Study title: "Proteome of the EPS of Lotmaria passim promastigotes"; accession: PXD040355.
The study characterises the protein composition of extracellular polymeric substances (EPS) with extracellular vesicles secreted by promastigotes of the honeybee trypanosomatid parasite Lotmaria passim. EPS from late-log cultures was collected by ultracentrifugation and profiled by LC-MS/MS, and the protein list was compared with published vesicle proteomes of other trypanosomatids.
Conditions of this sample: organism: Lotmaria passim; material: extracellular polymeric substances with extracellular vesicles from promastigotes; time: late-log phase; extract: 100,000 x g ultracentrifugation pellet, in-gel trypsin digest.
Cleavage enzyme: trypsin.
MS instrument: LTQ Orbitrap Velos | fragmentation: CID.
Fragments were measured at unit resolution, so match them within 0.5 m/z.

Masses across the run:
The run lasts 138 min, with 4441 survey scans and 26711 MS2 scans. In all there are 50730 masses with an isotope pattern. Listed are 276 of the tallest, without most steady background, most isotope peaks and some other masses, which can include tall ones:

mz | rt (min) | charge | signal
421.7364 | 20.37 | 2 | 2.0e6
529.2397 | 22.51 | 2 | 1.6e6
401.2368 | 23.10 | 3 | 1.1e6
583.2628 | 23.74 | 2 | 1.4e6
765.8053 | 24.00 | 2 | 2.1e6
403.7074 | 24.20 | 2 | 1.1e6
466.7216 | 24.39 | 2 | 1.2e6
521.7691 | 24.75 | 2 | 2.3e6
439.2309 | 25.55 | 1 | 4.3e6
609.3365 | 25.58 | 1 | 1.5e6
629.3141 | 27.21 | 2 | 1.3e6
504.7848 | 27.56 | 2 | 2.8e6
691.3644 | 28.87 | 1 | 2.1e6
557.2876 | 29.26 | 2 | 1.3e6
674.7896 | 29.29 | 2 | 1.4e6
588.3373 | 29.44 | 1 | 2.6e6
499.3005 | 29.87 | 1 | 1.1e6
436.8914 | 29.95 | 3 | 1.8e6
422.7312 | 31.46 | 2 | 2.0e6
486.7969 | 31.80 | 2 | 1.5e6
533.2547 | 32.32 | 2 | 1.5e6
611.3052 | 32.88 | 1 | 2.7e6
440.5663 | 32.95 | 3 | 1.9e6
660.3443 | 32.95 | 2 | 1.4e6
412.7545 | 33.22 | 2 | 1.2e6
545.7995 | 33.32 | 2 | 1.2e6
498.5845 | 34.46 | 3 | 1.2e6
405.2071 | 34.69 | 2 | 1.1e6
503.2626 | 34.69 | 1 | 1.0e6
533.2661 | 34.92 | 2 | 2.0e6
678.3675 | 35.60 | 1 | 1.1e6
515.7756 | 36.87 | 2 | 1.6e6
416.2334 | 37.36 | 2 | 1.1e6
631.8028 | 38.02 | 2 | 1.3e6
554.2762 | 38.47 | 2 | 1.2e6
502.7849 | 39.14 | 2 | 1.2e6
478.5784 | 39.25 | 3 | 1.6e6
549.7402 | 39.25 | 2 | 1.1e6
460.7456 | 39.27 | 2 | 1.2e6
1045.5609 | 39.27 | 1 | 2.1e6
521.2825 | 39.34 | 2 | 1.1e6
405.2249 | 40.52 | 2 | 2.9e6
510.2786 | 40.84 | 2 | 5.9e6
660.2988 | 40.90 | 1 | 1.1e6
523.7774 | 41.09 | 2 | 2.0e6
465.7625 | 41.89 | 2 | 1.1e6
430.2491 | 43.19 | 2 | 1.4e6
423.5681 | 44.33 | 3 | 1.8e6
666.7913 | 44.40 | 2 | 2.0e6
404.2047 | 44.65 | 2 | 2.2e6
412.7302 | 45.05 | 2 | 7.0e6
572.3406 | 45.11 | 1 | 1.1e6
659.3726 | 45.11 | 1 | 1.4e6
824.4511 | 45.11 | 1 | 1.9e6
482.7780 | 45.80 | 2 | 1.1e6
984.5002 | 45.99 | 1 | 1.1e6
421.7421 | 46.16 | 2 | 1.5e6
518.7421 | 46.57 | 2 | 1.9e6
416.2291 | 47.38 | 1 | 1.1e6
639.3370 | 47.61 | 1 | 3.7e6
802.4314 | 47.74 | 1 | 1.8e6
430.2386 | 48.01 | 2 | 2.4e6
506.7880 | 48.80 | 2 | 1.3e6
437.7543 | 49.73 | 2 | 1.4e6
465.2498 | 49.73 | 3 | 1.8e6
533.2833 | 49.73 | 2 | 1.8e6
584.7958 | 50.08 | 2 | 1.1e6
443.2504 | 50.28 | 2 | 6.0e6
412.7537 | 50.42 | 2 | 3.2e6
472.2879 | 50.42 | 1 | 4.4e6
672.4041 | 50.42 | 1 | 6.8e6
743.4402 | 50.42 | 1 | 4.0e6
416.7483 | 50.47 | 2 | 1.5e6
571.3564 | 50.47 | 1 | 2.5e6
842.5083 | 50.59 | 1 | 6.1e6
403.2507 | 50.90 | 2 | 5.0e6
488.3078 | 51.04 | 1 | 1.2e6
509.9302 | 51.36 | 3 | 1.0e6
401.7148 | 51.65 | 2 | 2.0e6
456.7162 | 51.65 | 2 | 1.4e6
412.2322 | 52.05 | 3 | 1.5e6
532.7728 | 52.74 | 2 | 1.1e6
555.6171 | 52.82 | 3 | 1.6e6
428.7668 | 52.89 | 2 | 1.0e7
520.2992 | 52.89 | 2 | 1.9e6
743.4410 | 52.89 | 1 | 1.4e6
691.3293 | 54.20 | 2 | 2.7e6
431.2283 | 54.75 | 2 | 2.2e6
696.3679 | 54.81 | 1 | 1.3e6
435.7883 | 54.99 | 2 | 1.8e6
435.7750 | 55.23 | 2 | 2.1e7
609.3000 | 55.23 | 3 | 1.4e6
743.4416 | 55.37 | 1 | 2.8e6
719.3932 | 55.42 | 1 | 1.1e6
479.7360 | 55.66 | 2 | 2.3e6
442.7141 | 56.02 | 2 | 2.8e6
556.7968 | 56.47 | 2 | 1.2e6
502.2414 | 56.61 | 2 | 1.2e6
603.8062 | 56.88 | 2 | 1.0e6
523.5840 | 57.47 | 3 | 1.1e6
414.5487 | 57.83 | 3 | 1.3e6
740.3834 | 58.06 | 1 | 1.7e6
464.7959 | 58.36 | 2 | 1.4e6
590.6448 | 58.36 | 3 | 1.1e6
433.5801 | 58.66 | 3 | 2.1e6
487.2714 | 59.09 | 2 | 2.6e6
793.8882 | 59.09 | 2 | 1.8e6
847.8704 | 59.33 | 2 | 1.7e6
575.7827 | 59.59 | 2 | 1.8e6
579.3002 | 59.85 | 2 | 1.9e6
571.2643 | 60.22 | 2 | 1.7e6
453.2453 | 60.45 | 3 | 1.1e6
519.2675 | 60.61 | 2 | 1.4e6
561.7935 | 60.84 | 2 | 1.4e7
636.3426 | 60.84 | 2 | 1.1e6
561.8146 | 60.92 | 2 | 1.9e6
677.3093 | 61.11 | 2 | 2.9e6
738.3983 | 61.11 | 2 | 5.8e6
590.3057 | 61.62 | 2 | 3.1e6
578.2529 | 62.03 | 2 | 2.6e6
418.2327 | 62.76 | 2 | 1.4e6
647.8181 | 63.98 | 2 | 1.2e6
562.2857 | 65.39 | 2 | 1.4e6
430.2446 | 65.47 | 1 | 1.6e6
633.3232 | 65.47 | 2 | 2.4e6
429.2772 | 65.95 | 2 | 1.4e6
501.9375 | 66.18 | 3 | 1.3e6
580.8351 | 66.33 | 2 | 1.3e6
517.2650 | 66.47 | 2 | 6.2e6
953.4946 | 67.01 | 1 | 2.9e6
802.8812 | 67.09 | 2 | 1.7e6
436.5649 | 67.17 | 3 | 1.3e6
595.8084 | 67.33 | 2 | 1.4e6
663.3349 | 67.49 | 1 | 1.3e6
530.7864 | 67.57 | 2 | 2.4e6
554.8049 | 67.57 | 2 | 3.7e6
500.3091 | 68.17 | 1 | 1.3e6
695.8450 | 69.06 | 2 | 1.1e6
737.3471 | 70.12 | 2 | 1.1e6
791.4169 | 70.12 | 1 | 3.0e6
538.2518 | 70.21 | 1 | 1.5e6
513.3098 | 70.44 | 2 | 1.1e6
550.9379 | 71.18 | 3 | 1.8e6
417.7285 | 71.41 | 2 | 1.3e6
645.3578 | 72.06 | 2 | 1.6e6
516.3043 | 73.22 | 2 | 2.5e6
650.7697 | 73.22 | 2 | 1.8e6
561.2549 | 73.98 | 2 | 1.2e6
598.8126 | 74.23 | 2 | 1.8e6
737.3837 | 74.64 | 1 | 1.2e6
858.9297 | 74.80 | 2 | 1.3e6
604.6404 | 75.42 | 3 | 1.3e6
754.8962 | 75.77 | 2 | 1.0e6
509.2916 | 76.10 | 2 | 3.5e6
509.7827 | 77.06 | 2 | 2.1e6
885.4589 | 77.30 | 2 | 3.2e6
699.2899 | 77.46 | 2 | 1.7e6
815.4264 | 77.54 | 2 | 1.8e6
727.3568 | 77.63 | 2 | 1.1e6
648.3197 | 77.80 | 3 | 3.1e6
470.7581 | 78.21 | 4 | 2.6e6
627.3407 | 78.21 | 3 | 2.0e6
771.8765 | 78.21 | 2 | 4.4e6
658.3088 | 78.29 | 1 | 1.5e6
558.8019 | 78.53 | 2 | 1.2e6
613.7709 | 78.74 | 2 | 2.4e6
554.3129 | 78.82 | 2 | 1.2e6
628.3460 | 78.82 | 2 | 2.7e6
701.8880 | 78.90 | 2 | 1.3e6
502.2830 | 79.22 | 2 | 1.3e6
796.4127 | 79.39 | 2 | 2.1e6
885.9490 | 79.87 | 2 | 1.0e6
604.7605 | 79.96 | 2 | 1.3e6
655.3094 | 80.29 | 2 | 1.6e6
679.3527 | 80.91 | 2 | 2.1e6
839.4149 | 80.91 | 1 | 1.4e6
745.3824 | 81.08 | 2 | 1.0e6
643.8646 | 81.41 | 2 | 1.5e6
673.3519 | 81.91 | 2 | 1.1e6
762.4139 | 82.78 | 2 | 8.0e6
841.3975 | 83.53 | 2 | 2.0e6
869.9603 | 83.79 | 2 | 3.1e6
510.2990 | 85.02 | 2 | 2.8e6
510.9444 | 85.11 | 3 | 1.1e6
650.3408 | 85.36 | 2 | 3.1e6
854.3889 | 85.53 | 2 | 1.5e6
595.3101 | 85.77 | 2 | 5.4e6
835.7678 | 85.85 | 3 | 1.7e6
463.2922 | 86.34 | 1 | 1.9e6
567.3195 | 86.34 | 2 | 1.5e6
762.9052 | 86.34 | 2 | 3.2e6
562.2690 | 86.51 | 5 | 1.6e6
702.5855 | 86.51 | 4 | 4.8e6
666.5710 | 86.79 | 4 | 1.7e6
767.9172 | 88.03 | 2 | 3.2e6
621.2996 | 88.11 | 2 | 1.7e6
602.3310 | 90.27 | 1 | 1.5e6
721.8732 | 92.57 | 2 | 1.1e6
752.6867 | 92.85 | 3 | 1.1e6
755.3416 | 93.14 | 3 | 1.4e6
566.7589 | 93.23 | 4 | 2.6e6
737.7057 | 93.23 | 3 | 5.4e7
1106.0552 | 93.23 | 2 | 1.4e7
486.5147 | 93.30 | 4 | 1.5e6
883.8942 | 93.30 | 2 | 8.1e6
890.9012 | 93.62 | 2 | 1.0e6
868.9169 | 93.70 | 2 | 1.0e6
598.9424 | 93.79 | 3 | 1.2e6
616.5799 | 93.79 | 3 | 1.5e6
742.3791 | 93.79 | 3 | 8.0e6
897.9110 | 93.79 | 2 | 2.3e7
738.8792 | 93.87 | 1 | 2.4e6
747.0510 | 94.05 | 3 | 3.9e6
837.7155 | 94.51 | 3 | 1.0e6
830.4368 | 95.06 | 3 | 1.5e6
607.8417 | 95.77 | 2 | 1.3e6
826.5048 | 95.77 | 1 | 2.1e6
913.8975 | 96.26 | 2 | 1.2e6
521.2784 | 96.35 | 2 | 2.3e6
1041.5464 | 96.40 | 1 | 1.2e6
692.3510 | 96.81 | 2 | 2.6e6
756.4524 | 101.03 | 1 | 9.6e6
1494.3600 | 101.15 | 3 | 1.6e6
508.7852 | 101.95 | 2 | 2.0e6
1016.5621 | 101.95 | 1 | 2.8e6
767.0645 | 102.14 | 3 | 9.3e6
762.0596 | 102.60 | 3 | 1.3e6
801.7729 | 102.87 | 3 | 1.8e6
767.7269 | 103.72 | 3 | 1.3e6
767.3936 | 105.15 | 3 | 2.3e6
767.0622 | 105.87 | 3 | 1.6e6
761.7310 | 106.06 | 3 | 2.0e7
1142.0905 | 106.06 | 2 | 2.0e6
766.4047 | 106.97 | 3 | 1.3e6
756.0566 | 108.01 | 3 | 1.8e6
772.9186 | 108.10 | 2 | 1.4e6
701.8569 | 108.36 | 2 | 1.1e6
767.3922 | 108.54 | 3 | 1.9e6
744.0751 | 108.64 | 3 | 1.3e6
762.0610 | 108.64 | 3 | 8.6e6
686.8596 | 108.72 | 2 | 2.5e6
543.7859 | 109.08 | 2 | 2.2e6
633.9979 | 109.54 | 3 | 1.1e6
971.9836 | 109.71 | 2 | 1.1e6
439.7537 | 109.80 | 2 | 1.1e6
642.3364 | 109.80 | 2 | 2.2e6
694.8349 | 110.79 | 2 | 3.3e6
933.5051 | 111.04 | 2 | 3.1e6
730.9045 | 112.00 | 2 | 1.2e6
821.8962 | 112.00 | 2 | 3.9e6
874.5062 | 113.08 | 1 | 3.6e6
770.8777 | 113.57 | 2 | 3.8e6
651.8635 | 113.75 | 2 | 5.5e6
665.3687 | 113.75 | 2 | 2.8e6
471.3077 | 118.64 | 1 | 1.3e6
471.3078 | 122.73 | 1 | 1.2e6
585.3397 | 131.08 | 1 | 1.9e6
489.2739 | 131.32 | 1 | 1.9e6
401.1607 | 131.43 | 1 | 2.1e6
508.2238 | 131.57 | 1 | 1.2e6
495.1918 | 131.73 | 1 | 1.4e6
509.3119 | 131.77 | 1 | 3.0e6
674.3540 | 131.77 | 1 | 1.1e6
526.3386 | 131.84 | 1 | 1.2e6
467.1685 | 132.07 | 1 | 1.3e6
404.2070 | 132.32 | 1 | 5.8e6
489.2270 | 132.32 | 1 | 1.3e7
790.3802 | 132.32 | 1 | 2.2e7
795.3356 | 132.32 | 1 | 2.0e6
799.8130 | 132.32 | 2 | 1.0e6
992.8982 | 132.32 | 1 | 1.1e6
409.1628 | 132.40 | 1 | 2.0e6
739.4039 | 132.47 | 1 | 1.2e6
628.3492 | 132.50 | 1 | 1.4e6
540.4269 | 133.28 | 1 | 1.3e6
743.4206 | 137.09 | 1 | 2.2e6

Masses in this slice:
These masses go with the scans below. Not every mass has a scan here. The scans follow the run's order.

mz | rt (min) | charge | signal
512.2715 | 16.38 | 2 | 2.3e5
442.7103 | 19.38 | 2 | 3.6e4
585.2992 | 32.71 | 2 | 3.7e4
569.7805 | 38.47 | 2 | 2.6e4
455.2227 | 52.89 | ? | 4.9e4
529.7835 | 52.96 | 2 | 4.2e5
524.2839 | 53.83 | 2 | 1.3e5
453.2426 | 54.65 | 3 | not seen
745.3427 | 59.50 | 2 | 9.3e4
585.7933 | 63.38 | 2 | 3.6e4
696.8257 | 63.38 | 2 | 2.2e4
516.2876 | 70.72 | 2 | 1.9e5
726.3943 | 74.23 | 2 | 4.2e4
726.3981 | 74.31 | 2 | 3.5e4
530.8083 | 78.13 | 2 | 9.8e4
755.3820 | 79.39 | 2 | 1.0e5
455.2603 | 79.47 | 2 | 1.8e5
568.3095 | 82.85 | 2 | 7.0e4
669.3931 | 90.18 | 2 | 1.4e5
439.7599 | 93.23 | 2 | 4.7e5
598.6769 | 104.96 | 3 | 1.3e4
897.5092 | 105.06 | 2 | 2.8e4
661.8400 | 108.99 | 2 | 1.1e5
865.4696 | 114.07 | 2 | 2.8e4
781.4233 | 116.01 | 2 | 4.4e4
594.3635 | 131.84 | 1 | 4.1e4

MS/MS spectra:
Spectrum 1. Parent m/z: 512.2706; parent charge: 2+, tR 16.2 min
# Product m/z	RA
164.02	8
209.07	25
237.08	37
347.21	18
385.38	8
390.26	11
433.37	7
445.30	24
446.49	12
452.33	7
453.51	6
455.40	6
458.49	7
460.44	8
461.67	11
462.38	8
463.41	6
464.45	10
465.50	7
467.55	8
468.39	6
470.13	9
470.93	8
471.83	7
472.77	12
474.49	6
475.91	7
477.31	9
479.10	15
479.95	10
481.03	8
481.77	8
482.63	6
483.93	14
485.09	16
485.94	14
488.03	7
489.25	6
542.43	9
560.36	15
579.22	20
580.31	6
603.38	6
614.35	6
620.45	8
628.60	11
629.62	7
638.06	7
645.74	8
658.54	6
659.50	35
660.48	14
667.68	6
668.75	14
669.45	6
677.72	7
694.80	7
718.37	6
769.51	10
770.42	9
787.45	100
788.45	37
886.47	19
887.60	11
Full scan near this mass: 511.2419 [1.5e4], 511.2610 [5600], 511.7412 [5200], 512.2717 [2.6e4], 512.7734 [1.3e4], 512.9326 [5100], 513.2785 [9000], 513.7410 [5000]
First choice: HVQVDQAAR [99%]
Identified fragments:
445.30	y4
560.36	y5
659.50	y6
787.45	y7
886.47	y8
237.08	b2
464.45	b4
579.22	b5
769.51	y7-18
347.21	b3-18
209.07	a2
580.31	b5 M+1
660.48	y6 M+1
788.45	y7 M+1
887.60	y8 M+1

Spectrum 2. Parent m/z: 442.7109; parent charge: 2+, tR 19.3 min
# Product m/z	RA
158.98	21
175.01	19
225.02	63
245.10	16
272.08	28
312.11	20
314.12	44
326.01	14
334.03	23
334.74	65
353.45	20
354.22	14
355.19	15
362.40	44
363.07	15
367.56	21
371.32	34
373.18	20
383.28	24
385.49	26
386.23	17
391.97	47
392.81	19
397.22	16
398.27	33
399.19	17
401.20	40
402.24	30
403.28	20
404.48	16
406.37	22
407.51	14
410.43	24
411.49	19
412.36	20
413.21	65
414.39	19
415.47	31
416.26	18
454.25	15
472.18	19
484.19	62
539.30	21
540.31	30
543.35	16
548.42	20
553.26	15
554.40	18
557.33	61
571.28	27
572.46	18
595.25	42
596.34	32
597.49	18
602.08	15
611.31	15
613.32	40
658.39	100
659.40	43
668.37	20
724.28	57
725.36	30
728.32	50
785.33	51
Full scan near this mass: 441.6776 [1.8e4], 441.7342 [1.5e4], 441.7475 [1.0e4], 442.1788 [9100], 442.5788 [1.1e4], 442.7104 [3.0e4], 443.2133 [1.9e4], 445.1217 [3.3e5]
First choice: VGDEAVASH [99%]
Identified fragments:
314.12	y3
413.21	y4
484.19	y5
613.32	y6
728.32	y7
785.33	y8
272.08	b3
401.20	b4
472.18	b5
571.28	b6
454.25	b5-18
553.26	b6-18
414.39	y4 M+1

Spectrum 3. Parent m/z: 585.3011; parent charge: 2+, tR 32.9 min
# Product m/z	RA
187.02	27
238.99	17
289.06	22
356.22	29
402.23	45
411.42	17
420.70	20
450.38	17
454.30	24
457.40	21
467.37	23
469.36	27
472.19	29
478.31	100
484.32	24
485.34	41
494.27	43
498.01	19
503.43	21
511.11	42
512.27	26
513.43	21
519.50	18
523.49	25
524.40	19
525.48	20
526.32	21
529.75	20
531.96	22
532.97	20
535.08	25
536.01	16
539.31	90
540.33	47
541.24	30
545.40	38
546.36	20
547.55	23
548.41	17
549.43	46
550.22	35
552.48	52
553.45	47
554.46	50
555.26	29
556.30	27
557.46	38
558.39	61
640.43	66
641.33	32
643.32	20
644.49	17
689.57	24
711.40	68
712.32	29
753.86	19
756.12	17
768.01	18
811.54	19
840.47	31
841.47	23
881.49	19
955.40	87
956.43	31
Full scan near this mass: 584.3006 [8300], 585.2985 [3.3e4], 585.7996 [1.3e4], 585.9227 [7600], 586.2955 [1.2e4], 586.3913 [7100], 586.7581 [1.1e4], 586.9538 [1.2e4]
First choice: TLDEATHINR [99%]
Identified fragments:
289.06	y2
402.23	y3
539.31	y4
640.43	y5
711.40	y6
356.22	y6^2+
840.47	y7
420.70	y7^2+
955.40	y8
478.31	y8^2+
881.49	b8
641.33	y5 M+1
712.32	y6 M+1
956.43	y8 M+1

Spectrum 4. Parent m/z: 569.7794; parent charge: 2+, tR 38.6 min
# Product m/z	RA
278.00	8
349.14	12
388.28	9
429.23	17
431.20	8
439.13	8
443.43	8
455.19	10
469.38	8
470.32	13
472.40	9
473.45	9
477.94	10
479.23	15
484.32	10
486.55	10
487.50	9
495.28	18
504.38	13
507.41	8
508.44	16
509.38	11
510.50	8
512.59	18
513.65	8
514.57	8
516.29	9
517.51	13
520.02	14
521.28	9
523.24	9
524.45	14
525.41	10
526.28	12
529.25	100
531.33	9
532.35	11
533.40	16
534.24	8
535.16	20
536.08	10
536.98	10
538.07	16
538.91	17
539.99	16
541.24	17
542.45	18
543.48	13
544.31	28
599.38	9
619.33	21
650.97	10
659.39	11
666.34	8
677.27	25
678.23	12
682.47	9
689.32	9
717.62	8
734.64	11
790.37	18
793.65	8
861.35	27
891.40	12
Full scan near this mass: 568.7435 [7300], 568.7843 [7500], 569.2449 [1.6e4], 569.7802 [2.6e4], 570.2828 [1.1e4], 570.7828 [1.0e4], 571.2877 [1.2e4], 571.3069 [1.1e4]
First choice: NYAIHYETK [99%]
Identified fragments:
677.27	y5
790.37	y6
861.35	y7
431.20	y7^2+
278.00	b2
349.14	b3
891.40	b7
678.23	y5 M+1

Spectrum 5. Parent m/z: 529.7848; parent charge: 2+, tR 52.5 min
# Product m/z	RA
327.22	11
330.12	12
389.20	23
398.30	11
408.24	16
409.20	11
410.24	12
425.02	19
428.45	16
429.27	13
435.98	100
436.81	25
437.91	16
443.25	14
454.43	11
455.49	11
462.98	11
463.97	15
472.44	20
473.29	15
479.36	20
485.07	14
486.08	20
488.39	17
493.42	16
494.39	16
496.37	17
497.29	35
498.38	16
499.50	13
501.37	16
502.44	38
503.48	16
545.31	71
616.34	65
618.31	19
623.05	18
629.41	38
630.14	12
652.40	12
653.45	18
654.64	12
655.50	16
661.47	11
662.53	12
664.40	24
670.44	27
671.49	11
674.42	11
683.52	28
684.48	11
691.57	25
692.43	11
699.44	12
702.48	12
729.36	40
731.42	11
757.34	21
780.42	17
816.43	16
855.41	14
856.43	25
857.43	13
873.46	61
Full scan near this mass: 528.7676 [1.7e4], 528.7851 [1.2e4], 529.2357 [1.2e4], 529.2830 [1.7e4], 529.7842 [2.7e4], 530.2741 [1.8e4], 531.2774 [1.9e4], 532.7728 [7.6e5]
First choice: NAGSLAGVVDR [99%]
Identified fragments:
389.20	y3
488.39	y4
545.31	y5
616.34	y6
729.36	y7
816.43	y8
873.46	y9
330.12	b4
443.25	b5
670.44	b8
855.41	y9-18
856.43	y9-17 or a10
671.49	b8 M+1

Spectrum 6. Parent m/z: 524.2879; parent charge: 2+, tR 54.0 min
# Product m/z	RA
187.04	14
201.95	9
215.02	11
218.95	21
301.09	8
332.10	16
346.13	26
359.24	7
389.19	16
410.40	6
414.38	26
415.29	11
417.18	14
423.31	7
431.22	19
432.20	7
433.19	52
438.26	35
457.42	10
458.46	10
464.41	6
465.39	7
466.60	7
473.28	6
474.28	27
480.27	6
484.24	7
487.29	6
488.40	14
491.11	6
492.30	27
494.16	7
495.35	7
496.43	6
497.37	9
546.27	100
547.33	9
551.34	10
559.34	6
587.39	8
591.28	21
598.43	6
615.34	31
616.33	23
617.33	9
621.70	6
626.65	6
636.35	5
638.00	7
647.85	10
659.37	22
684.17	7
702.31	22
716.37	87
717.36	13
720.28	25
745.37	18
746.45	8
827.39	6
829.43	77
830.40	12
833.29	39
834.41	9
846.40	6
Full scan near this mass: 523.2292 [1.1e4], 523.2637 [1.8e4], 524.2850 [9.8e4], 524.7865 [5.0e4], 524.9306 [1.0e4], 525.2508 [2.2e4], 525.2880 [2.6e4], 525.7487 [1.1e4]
First choice: AM[+15.9949]IGIISGGGR [99%]
Identified fragments:
346.13	y4
433.19	y5
546.27	y6
659.37	y7
716.37	y8
829.43	y9
218.95	b2
332.10	b3
389.19	b4
615.34	b6
702.31	b7
484.24	b5-18
474.28	a5
547.33	y6 M+1
717.36	y8 M+1
830.40	y9 M+1

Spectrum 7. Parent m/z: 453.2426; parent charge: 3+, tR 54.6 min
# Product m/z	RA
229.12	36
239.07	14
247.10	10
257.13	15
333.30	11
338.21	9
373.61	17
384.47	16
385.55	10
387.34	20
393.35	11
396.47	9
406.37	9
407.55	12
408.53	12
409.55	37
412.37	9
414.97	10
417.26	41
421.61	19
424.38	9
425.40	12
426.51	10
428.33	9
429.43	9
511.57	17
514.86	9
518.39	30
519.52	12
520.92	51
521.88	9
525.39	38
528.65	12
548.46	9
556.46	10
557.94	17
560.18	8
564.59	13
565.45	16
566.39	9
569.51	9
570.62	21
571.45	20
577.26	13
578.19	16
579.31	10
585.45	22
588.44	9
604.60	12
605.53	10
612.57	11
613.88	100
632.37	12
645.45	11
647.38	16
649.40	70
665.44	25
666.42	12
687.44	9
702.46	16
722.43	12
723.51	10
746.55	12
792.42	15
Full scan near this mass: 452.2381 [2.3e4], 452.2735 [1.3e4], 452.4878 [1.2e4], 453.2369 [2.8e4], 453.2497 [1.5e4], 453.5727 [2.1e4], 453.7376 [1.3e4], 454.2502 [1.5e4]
First choice: unidentified

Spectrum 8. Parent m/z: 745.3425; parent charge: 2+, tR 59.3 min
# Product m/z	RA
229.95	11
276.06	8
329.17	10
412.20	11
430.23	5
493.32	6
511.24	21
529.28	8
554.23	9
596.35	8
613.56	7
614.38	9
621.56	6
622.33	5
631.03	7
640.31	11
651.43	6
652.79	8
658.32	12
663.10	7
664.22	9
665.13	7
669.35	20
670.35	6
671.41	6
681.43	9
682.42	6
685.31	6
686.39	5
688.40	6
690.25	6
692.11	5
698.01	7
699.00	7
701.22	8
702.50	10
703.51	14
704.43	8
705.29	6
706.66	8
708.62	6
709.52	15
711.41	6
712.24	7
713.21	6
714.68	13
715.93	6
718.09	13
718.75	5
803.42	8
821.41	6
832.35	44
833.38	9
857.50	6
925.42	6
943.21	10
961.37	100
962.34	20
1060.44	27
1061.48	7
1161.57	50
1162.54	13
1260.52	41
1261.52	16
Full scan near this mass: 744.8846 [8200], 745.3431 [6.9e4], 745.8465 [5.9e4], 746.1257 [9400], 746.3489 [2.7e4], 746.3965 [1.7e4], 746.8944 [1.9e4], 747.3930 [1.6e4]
First choice: TQVTVEYDYDTR [99%]
Identified fragments:
276.06	y2
554.23	y4
669.35	y5
832.35	y6
961.37	y7
1060.44	y8
1161.57	y9
1260.52	y10
229.95	b2
329.17	b3
430.23	b4
529.28	b5
658.32	b6
821.41	b7
412.20	b4-18
511.24	b5-18
640.31	b6-18
803.42	b7-18
670.35	y5 M+1
833.38	y6 M+1
962.34	y7 M+1
1061.48	y8 M+1
1162.54	y9 M+1
1261.52	y10 M+1

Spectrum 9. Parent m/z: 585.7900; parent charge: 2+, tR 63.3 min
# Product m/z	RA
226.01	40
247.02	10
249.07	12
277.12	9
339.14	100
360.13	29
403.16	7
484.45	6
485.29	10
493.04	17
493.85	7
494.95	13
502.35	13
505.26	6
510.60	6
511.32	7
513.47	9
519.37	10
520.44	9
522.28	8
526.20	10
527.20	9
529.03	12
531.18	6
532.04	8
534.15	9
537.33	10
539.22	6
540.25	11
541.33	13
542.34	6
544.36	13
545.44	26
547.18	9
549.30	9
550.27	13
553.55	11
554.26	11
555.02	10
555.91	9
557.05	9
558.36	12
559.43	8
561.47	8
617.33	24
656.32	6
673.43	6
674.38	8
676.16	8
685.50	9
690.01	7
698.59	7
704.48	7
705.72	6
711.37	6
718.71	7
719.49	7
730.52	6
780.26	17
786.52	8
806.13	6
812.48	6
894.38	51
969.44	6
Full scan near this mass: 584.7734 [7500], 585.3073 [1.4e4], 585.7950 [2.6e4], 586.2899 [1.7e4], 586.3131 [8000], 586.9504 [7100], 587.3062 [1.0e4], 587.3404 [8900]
First choice: LYNYDVVER [99%]
Identified fragments:
403.16	y3
502.35	y4
617.33	y5
780.26	y6
894.38	y7
277.12	b2
554.26	b4
485.29	y4-17
537.33	b4-17
249.07	a2

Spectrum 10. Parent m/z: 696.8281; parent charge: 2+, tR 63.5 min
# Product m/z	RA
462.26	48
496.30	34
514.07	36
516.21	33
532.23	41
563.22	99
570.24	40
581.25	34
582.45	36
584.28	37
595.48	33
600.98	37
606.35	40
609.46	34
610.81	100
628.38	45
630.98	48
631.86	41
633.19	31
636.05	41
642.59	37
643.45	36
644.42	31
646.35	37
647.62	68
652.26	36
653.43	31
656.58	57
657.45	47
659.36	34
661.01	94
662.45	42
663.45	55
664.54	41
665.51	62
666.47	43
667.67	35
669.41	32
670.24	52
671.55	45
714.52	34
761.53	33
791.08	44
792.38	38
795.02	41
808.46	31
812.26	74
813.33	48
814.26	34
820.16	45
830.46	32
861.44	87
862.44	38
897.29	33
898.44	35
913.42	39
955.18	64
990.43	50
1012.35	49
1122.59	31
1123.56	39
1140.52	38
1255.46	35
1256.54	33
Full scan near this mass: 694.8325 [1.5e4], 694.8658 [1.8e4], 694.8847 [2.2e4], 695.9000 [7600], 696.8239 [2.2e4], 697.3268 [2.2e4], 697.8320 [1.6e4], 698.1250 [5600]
First choice: HDQTVIEYMEK [90%]
Identified fragments:
570.24	y4
812.26	y6
1012.35	y8
1140.52	y9
1255.46	y10
581.25	b5
813.33	y6 M+1
1256.54	y10 M+1

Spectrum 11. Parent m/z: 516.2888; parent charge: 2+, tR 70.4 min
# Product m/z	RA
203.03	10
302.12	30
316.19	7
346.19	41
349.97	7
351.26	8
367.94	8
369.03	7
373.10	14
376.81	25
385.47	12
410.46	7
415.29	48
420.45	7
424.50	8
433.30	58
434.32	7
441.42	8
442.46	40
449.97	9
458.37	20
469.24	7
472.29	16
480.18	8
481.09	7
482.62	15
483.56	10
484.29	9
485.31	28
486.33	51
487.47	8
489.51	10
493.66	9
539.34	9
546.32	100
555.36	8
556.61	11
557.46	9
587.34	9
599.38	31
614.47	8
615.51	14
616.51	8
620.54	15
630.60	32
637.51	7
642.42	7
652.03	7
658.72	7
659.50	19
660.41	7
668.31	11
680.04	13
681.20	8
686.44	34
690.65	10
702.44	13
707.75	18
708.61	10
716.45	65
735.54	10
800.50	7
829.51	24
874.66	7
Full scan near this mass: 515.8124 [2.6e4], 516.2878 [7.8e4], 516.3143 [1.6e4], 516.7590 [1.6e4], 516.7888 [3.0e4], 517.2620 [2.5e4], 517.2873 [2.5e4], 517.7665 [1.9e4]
Compared with scan 6, this peptide measures about 16.00 Da lighter. Shared peaks include that scan's y4, y5, y6, y7, y8 and y9. Moved by the same mass: scan 6's b2 to 203.03, b3 to 316.19, b4 to 373.10, b6 to 599.38, b7 to 686.44.
First choice: AMIGIISGGGR [99%]
Identified fragments:
346.19	y4
433.30	y5
546.32	y6
659.50	y7
716.45	y8
829.51	y9
415.29	y9^2+
203.03	b2
316.19	b3
373.10	b4
486.33	b5
599.38	b6
686.44	b7
800.50	b9
642.42	y7-17
469.24	b5-17
434.32	y5 M+1
487.47	b5 M+1
660.41	y7 M+1

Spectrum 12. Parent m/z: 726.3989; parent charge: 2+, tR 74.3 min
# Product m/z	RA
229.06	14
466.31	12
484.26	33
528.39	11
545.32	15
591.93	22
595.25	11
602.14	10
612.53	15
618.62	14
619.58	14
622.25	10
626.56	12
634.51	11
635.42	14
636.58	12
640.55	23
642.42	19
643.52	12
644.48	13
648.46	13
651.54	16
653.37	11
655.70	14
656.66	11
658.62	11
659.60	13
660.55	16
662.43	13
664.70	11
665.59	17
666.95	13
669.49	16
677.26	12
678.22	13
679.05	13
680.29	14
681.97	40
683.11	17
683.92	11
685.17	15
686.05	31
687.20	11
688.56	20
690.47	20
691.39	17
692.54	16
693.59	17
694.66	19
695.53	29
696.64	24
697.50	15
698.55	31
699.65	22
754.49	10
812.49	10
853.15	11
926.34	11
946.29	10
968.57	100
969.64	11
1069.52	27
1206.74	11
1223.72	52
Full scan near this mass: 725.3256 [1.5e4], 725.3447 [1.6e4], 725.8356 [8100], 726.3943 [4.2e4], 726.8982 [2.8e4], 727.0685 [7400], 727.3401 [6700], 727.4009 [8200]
First choice: GVIIGEENRPGTPI [99%]
Identified fragments:
229.06	y2
484.26	y5
640.55	y6
754.49	y7
1069.52	y10
591.93	y11^2+
648.46	y12^2+
698.55	b7
812.49	b8
968.57	b9
1223.72	b12
466.31	y5-18
1206.74	b12-17
969.64	b9 M+1

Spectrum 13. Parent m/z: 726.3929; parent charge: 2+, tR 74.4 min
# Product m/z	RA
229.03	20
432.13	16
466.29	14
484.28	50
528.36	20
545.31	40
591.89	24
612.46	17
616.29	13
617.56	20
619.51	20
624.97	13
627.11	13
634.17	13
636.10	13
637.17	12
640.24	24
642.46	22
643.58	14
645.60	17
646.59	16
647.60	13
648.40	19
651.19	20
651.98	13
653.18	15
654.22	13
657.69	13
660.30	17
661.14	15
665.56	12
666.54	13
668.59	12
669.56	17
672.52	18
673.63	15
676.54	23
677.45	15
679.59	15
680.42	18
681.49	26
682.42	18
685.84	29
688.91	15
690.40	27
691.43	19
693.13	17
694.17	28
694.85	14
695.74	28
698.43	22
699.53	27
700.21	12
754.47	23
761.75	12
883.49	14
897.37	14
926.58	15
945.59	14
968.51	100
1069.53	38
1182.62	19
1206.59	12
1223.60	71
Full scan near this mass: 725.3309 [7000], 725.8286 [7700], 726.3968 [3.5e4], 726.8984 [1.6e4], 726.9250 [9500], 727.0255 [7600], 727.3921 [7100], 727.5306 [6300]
Same precursor as scan 12 and at about the same time. The peaks in common include that scan's b12, y2, y5, y6, y7, y10, y11^2+ and y12^2+.
First choice: GVIIGEENRPGTPI [99%]
Identified fragments:
229.03	y2
484.28	y5
640.24	y6
754.47	y7
883.49	y8
1069.53	y10
1182.62	y11
591.89	y11^2+
648.40	y12^2+
698.43	b7
968.51	b9
1223.60	b12
466.29	y5-18
680.42	b7-18
1206.59	b12-17

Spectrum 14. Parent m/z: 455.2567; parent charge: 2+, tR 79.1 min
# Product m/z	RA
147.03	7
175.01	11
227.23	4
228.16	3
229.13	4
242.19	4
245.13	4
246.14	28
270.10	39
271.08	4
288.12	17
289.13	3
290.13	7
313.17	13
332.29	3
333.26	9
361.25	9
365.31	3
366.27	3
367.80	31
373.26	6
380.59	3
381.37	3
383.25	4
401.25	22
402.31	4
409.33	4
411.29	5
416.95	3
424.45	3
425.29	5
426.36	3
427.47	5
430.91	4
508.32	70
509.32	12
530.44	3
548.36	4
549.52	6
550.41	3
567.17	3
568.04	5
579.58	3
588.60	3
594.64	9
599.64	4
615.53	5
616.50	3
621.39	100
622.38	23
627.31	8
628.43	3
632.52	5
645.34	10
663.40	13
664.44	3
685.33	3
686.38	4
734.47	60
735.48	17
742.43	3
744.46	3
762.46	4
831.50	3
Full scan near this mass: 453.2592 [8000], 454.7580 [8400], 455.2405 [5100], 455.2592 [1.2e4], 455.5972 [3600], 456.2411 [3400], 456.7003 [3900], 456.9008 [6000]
First choice: SSNIFLTK [85%]
Identified fragments:
361.25	y3
508.32	y4
621.39	y5
735.48	y6
175.01	b2
289.13	b3
645.34	b6-17
509.32	y4 M+1
622.38	y5 M+1

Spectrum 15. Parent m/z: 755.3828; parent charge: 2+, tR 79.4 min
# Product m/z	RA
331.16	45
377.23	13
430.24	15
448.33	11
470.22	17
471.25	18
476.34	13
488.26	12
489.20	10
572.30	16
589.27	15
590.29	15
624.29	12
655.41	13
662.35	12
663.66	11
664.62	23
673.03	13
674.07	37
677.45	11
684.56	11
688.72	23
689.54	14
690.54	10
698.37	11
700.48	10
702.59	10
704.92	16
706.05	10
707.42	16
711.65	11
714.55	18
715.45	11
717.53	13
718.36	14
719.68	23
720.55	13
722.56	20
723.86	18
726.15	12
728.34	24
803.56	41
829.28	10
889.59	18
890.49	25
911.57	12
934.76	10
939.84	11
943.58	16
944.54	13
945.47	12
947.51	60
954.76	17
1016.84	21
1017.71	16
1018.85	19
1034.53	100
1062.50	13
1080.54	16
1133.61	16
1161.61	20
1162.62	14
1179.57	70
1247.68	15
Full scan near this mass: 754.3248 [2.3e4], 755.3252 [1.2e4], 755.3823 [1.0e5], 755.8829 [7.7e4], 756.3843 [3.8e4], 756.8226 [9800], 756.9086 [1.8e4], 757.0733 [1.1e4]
First choice: VYNVSGSPFEVPSK [99%]
Identified fragments:
331.16	y3
430.24	y4
803.56	y7
890.49	y8
947.51	y9
1034.53	y10
1133.61	y11
1247.68	y12
624.29	y12^2+
377.23	b3
476.34	b4
707.42	b7
1080.54	b10
1179.57	b11
1062.50	b10-18
1161.61	b11-18
448.33	a4
1162.62	b11-18 M+1

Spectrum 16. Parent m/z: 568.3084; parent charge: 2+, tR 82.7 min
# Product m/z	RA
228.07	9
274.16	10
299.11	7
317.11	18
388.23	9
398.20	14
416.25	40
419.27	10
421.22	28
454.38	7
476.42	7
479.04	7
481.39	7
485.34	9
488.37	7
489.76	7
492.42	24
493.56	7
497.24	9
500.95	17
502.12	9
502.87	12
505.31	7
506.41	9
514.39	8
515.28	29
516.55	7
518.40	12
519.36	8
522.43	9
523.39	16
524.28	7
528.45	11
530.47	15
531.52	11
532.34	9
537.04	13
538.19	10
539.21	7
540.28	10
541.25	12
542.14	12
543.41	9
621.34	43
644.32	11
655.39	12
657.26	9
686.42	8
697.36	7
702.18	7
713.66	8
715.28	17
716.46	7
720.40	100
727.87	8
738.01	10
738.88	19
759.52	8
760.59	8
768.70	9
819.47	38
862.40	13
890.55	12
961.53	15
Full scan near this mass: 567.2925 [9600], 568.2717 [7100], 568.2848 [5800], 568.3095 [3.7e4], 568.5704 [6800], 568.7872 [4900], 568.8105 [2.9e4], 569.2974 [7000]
First choice: SSAAVVEAFVR [99%]
Identified fragments:
274.16	y2
421.22	y3
492.42	y4
621.34	y5
720.40	y6
819.47	y7
890.55	y8
481.39	y9^2+
317.11	b4
416.25	b5
515.28	b6
644.32	b7
715.28	b8
862.40	b9
228.07	b3-18
299.11	b4-18
398.20	b5-18
497.24	b6-18
697.36	b8-18
388.23	a5
961.53	y9 or b10
493.56	y4 M+1
716.46	b8 M+1

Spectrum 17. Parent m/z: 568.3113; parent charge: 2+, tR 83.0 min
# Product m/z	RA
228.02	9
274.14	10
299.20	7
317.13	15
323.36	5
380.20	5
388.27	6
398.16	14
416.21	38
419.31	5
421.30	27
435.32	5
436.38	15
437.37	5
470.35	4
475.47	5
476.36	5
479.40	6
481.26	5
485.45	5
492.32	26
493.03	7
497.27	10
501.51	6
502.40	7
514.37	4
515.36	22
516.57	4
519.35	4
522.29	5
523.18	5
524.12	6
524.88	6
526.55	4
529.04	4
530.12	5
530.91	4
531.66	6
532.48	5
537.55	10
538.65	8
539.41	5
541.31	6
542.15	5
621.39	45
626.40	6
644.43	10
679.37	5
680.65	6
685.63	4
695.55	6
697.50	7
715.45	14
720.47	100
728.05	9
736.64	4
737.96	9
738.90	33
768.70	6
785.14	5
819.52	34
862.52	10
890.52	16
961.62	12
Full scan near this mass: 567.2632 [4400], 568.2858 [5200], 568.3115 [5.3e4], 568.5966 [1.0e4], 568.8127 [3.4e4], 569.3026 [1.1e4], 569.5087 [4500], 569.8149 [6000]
The same precursor as scan 16 and at about the same time. Shared peaks include scan 16's b9, y2, y3, y4, y5, y6, y7 and y8.
First choice: SSAAVVEAFVR [99%]
Identified fragments:
274.14	y2
421.30	y3
492.32	y4
621.39	y5
720.47	y6
819.52	y7
890.52	y8
961.62	y9
524.88	y10^2+
317.13	b4
416.21	b5
515.36	b6
644.43	b7
715.45	b8
862.52	b9
228.02	b3-18
299.20	b4-18
398.16	b5-18
497.27	b6-18
626.40	b7-18
697.50	b8-18
388.27	a5

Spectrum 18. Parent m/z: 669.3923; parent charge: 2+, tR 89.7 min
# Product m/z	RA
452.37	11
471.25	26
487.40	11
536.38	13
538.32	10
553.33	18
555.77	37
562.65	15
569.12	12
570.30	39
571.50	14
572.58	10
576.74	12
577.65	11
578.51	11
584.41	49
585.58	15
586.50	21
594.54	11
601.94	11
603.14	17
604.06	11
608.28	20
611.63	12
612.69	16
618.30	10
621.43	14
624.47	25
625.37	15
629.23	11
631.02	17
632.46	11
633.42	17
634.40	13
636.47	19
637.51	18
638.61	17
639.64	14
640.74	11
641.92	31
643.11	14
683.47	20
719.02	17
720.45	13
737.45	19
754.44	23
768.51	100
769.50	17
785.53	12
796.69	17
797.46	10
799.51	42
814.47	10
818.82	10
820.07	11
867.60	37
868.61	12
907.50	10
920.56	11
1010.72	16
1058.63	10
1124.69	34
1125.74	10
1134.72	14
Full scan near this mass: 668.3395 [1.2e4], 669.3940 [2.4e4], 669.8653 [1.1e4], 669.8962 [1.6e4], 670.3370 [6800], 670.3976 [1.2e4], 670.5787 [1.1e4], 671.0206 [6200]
First choice: NVNEILAPALVGK [99%]
Identified fragments:
487.40	y5
584.41	y6
768.51	y8
1010.72	y10
1124.69	y11
570.30	b5
683.47	b6
754.44	b7
1134.72	b11
553.33	b5-17
737.45	b7-17
585.58	y6 M+1
769.50	y8 M+1
1125.74	y11 M+1

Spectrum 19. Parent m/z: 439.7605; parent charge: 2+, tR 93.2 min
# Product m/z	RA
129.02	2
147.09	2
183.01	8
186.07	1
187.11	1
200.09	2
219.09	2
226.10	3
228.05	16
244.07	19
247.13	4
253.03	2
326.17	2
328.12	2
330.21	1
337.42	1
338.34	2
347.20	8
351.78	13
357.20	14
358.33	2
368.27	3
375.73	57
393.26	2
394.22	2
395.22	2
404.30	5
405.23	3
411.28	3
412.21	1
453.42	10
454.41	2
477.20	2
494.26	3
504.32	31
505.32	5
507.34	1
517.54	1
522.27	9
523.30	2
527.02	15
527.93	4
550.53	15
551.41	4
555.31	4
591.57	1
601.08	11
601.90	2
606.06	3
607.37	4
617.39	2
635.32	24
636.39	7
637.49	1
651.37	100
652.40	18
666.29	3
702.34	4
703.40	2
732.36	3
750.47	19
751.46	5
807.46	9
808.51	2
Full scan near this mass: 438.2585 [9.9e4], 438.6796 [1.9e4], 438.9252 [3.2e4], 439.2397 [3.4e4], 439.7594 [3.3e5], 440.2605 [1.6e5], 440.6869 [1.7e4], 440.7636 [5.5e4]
First choice: AGVFFLPK [99%]
Identified fragments:
244.07	y2
357.20	y3
504.32	y4
651.37	y5
326.17	y5^2+
750.47	y6
375.73	y6^2+
807.46	y7
404.30	y7^2+
129.02	b2
228.05	b3
522.27	b5
635.32	b6
732.36	b7
226.10	y2-18
347.20	a4
494.26	a5
607.37	a6
358.33	y3 M+1
505.32	y4 M+1
523.30	b5 M+1
636.39	b6 M+1
652.40	y5 M+1
751.46	y6 M+1
808.51	y7 M+1

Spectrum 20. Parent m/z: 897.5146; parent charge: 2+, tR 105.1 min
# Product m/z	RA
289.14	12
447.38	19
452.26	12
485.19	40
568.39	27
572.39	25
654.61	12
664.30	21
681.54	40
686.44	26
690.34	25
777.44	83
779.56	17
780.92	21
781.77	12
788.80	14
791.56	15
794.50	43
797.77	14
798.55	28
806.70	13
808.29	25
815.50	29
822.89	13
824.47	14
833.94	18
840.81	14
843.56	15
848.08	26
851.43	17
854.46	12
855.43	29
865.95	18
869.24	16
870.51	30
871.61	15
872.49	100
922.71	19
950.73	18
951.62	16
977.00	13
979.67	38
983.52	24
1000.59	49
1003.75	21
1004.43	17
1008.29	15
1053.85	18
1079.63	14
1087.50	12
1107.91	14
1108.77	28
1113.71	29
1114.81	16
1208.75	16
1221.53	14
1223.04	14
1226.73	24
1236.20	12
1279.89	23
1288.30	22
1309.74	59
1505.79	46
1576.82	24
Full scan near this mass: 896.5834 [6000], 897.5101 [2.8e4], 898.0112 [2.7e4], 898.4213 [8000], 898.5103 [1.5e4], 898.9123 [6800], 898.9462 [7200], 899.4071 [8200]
First choice: NVVALAILQGENSPVAAK [99%]
Identified fragments:
289.14	y3
485.19	y5
572.39	y6
686.44	y7
815.50	y8
872.49	y9
1000.59	y10
1113.71	y11
1226.73	y12
840.81	y17^2+
568.39	b6
681.54	b7
794.50	b8
922.71	b9
979.67	b10
1108.77	b11
1309.74	b13
1505.79	b15
1576.82	b16
854.46	y9-18
855.43	y9-17
983.52	y10-17
1208.75	y12-18
777.44	b8-17
1114.81	y11 M+1

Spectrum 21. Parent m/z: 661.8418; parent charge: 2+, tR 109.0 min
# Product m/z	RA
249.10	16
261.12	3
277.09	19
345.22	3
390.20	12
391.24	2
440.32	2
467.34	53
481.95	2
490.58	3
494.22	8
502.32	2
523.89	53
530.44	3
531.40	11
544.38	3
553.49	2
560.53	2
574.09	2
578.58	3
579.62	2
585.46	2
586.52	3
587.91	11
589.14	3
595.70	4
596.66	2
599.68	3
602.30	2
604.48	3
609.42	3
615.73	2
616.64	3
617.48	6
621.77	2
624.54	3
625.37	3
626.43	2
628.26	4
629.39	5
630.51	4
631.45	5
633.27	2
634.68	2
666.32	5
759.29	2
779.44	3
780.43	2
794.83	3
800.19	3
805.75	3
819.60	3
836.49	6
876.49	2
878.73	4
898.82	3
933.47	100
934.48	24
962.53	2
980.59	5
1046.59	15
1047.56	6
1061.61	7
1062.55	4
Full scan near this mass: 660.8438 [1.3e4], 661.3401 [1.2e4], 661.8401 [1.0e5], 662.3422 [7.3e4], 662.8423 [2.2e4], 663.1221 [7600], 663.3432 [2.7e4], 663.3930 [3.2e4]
First choice: YILPGLGDFGDR [99%]
Identified fragments:
494.22	y4
609.42	y5
666.32	y6
779.44	y7
836.49	y8
933.47	y9
467.34	y9^2+
1046.59	y10
523.89	y10^2+
277.09	b2
544.38	b5
249.10	a2
629.39	a6
390.20	b3 or y7^2+
934.48	y9 M+1
1047.56	y10 M+1

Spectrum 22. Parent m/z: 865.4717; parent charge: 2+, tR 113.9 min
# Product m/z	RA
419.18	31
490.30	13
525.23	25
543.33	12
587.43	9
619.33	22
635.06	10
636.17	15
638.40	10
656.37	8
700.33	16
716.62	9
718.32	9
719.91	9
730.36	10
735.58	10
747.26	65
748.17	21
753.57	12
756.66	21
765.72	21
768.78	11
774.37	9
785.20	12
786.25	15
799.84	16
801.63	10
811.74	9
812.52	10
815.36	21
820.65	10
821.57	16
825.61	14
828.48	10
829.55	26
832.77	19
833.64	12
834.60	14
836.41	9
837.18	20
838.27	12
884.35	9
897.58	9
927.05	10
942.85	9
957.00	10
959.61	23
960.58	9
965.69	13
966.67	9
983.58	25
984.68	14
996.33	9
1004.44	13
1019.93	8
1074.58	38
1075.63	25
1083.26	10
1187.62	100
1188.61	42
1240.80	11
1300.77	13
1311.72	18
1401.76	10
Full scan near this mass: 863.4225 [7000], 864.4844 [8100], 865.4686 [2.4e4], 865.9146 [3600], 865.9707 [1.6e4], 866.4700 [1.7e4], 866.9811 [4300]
First choice: LSQTILDLVQEASNAK [99%]
Identified fragments:
419.18	y4
490.30	y5
619.33	y6
747.26	y7
959.61	y9
1074.58	y10
1187.62	y11
1300.77	y12
1401.76	y13
543.33	b5
656.37	b6
983.58	b9
1240.80	b11
1311.72	b12
730.36	y7-17
525.23	b5-18
638.40	b6-18
748.17	y7 M+1
960.58	y9 M+1
984.68	b9 M+1
1075.63	y10 M+1
1188.61	y11 M+1

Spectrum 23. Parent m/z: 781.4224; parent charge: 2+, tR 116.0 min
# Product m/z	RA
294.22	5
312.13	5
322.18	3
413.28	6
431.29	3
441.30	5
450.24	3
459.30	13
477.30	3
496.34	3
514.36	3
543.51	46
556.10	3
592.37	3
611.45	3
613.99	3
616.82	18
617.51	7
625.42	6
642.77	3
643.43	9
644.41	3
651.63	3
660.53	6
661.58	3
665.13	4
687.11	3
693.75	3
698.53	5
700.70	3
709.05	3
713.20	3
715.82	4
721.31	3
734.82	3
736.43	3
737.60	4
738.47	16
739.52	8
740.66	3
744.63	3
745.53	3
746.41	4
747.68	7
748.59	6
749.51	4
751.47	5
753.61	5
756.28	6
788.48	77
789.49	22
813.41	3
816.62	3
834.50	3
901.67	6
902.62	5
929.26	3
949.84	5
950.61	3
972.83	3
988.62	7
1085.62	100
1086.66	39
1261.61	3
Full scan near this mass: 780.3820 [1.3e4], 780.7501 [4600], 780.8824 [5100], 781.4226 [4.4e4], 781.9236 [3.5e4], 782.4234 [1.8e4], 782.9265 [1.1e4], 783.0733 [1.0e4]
First choice: ELSFPSLPQLQFR [98%]
Identified fragments:
322.18	y2
450.24	y3
788.48	y6
901.67	y7
988.62	y8
1085.62	y9
543.51	y9^2+
616.82	y10^2+
477.30	b4
312.13	b3-18
459.30	b4-18
643.43	b6-18
644.41	b6-18 M+1
789.49	y6 M+1
1086.66	y9 M+1

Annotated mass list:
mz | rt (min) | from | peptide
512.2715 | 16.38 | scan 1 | HVQVDQAAR
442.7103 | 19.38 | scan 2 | VGDEAVASH
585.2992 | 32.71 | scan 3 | TLDEATHINR
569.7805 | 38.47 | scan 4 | NYAIHYETK
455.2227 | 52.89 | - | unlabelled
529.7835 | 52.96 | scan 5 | NAGSLAGVVDR
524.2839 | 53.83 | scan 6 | AM[+15.9949]IGIISGGGR
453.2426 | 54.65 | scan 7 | unlabelled
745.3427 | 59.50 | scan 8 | TQVTVEYDYDTR
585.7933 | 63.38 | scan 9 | LYNYDVVER
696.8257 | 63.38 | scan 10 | HDQTVIEYMEK
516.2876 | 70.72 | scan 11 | AMIGIISGGGR
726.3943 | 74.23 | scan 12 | GVIIGEENRPGTPI
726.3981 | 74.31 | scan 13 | GVIIGEENRPGTPI
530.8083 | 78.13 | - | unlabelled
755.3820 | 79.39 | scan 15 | VYNVSGSPFEVPSK
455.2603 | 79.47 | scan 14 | SSNIFLTK
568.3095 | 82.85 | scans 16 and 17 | SSAAVVEAFVR
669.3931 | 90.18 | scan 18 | NVNEILAPALVGK
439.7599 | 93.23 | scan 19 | AGVFFLPK
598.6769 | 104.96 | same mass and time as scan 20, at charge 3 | NVVALAILQGENSPVAAK
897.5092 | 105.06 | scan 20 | NVVALAILQGENSPVAAK
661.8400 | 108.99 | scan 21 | YILPGLGDFGDR
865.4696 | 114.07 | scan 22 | LSQTILDLVQEASNAK
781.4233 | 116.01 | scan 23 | ELSFPSLPQLQFR
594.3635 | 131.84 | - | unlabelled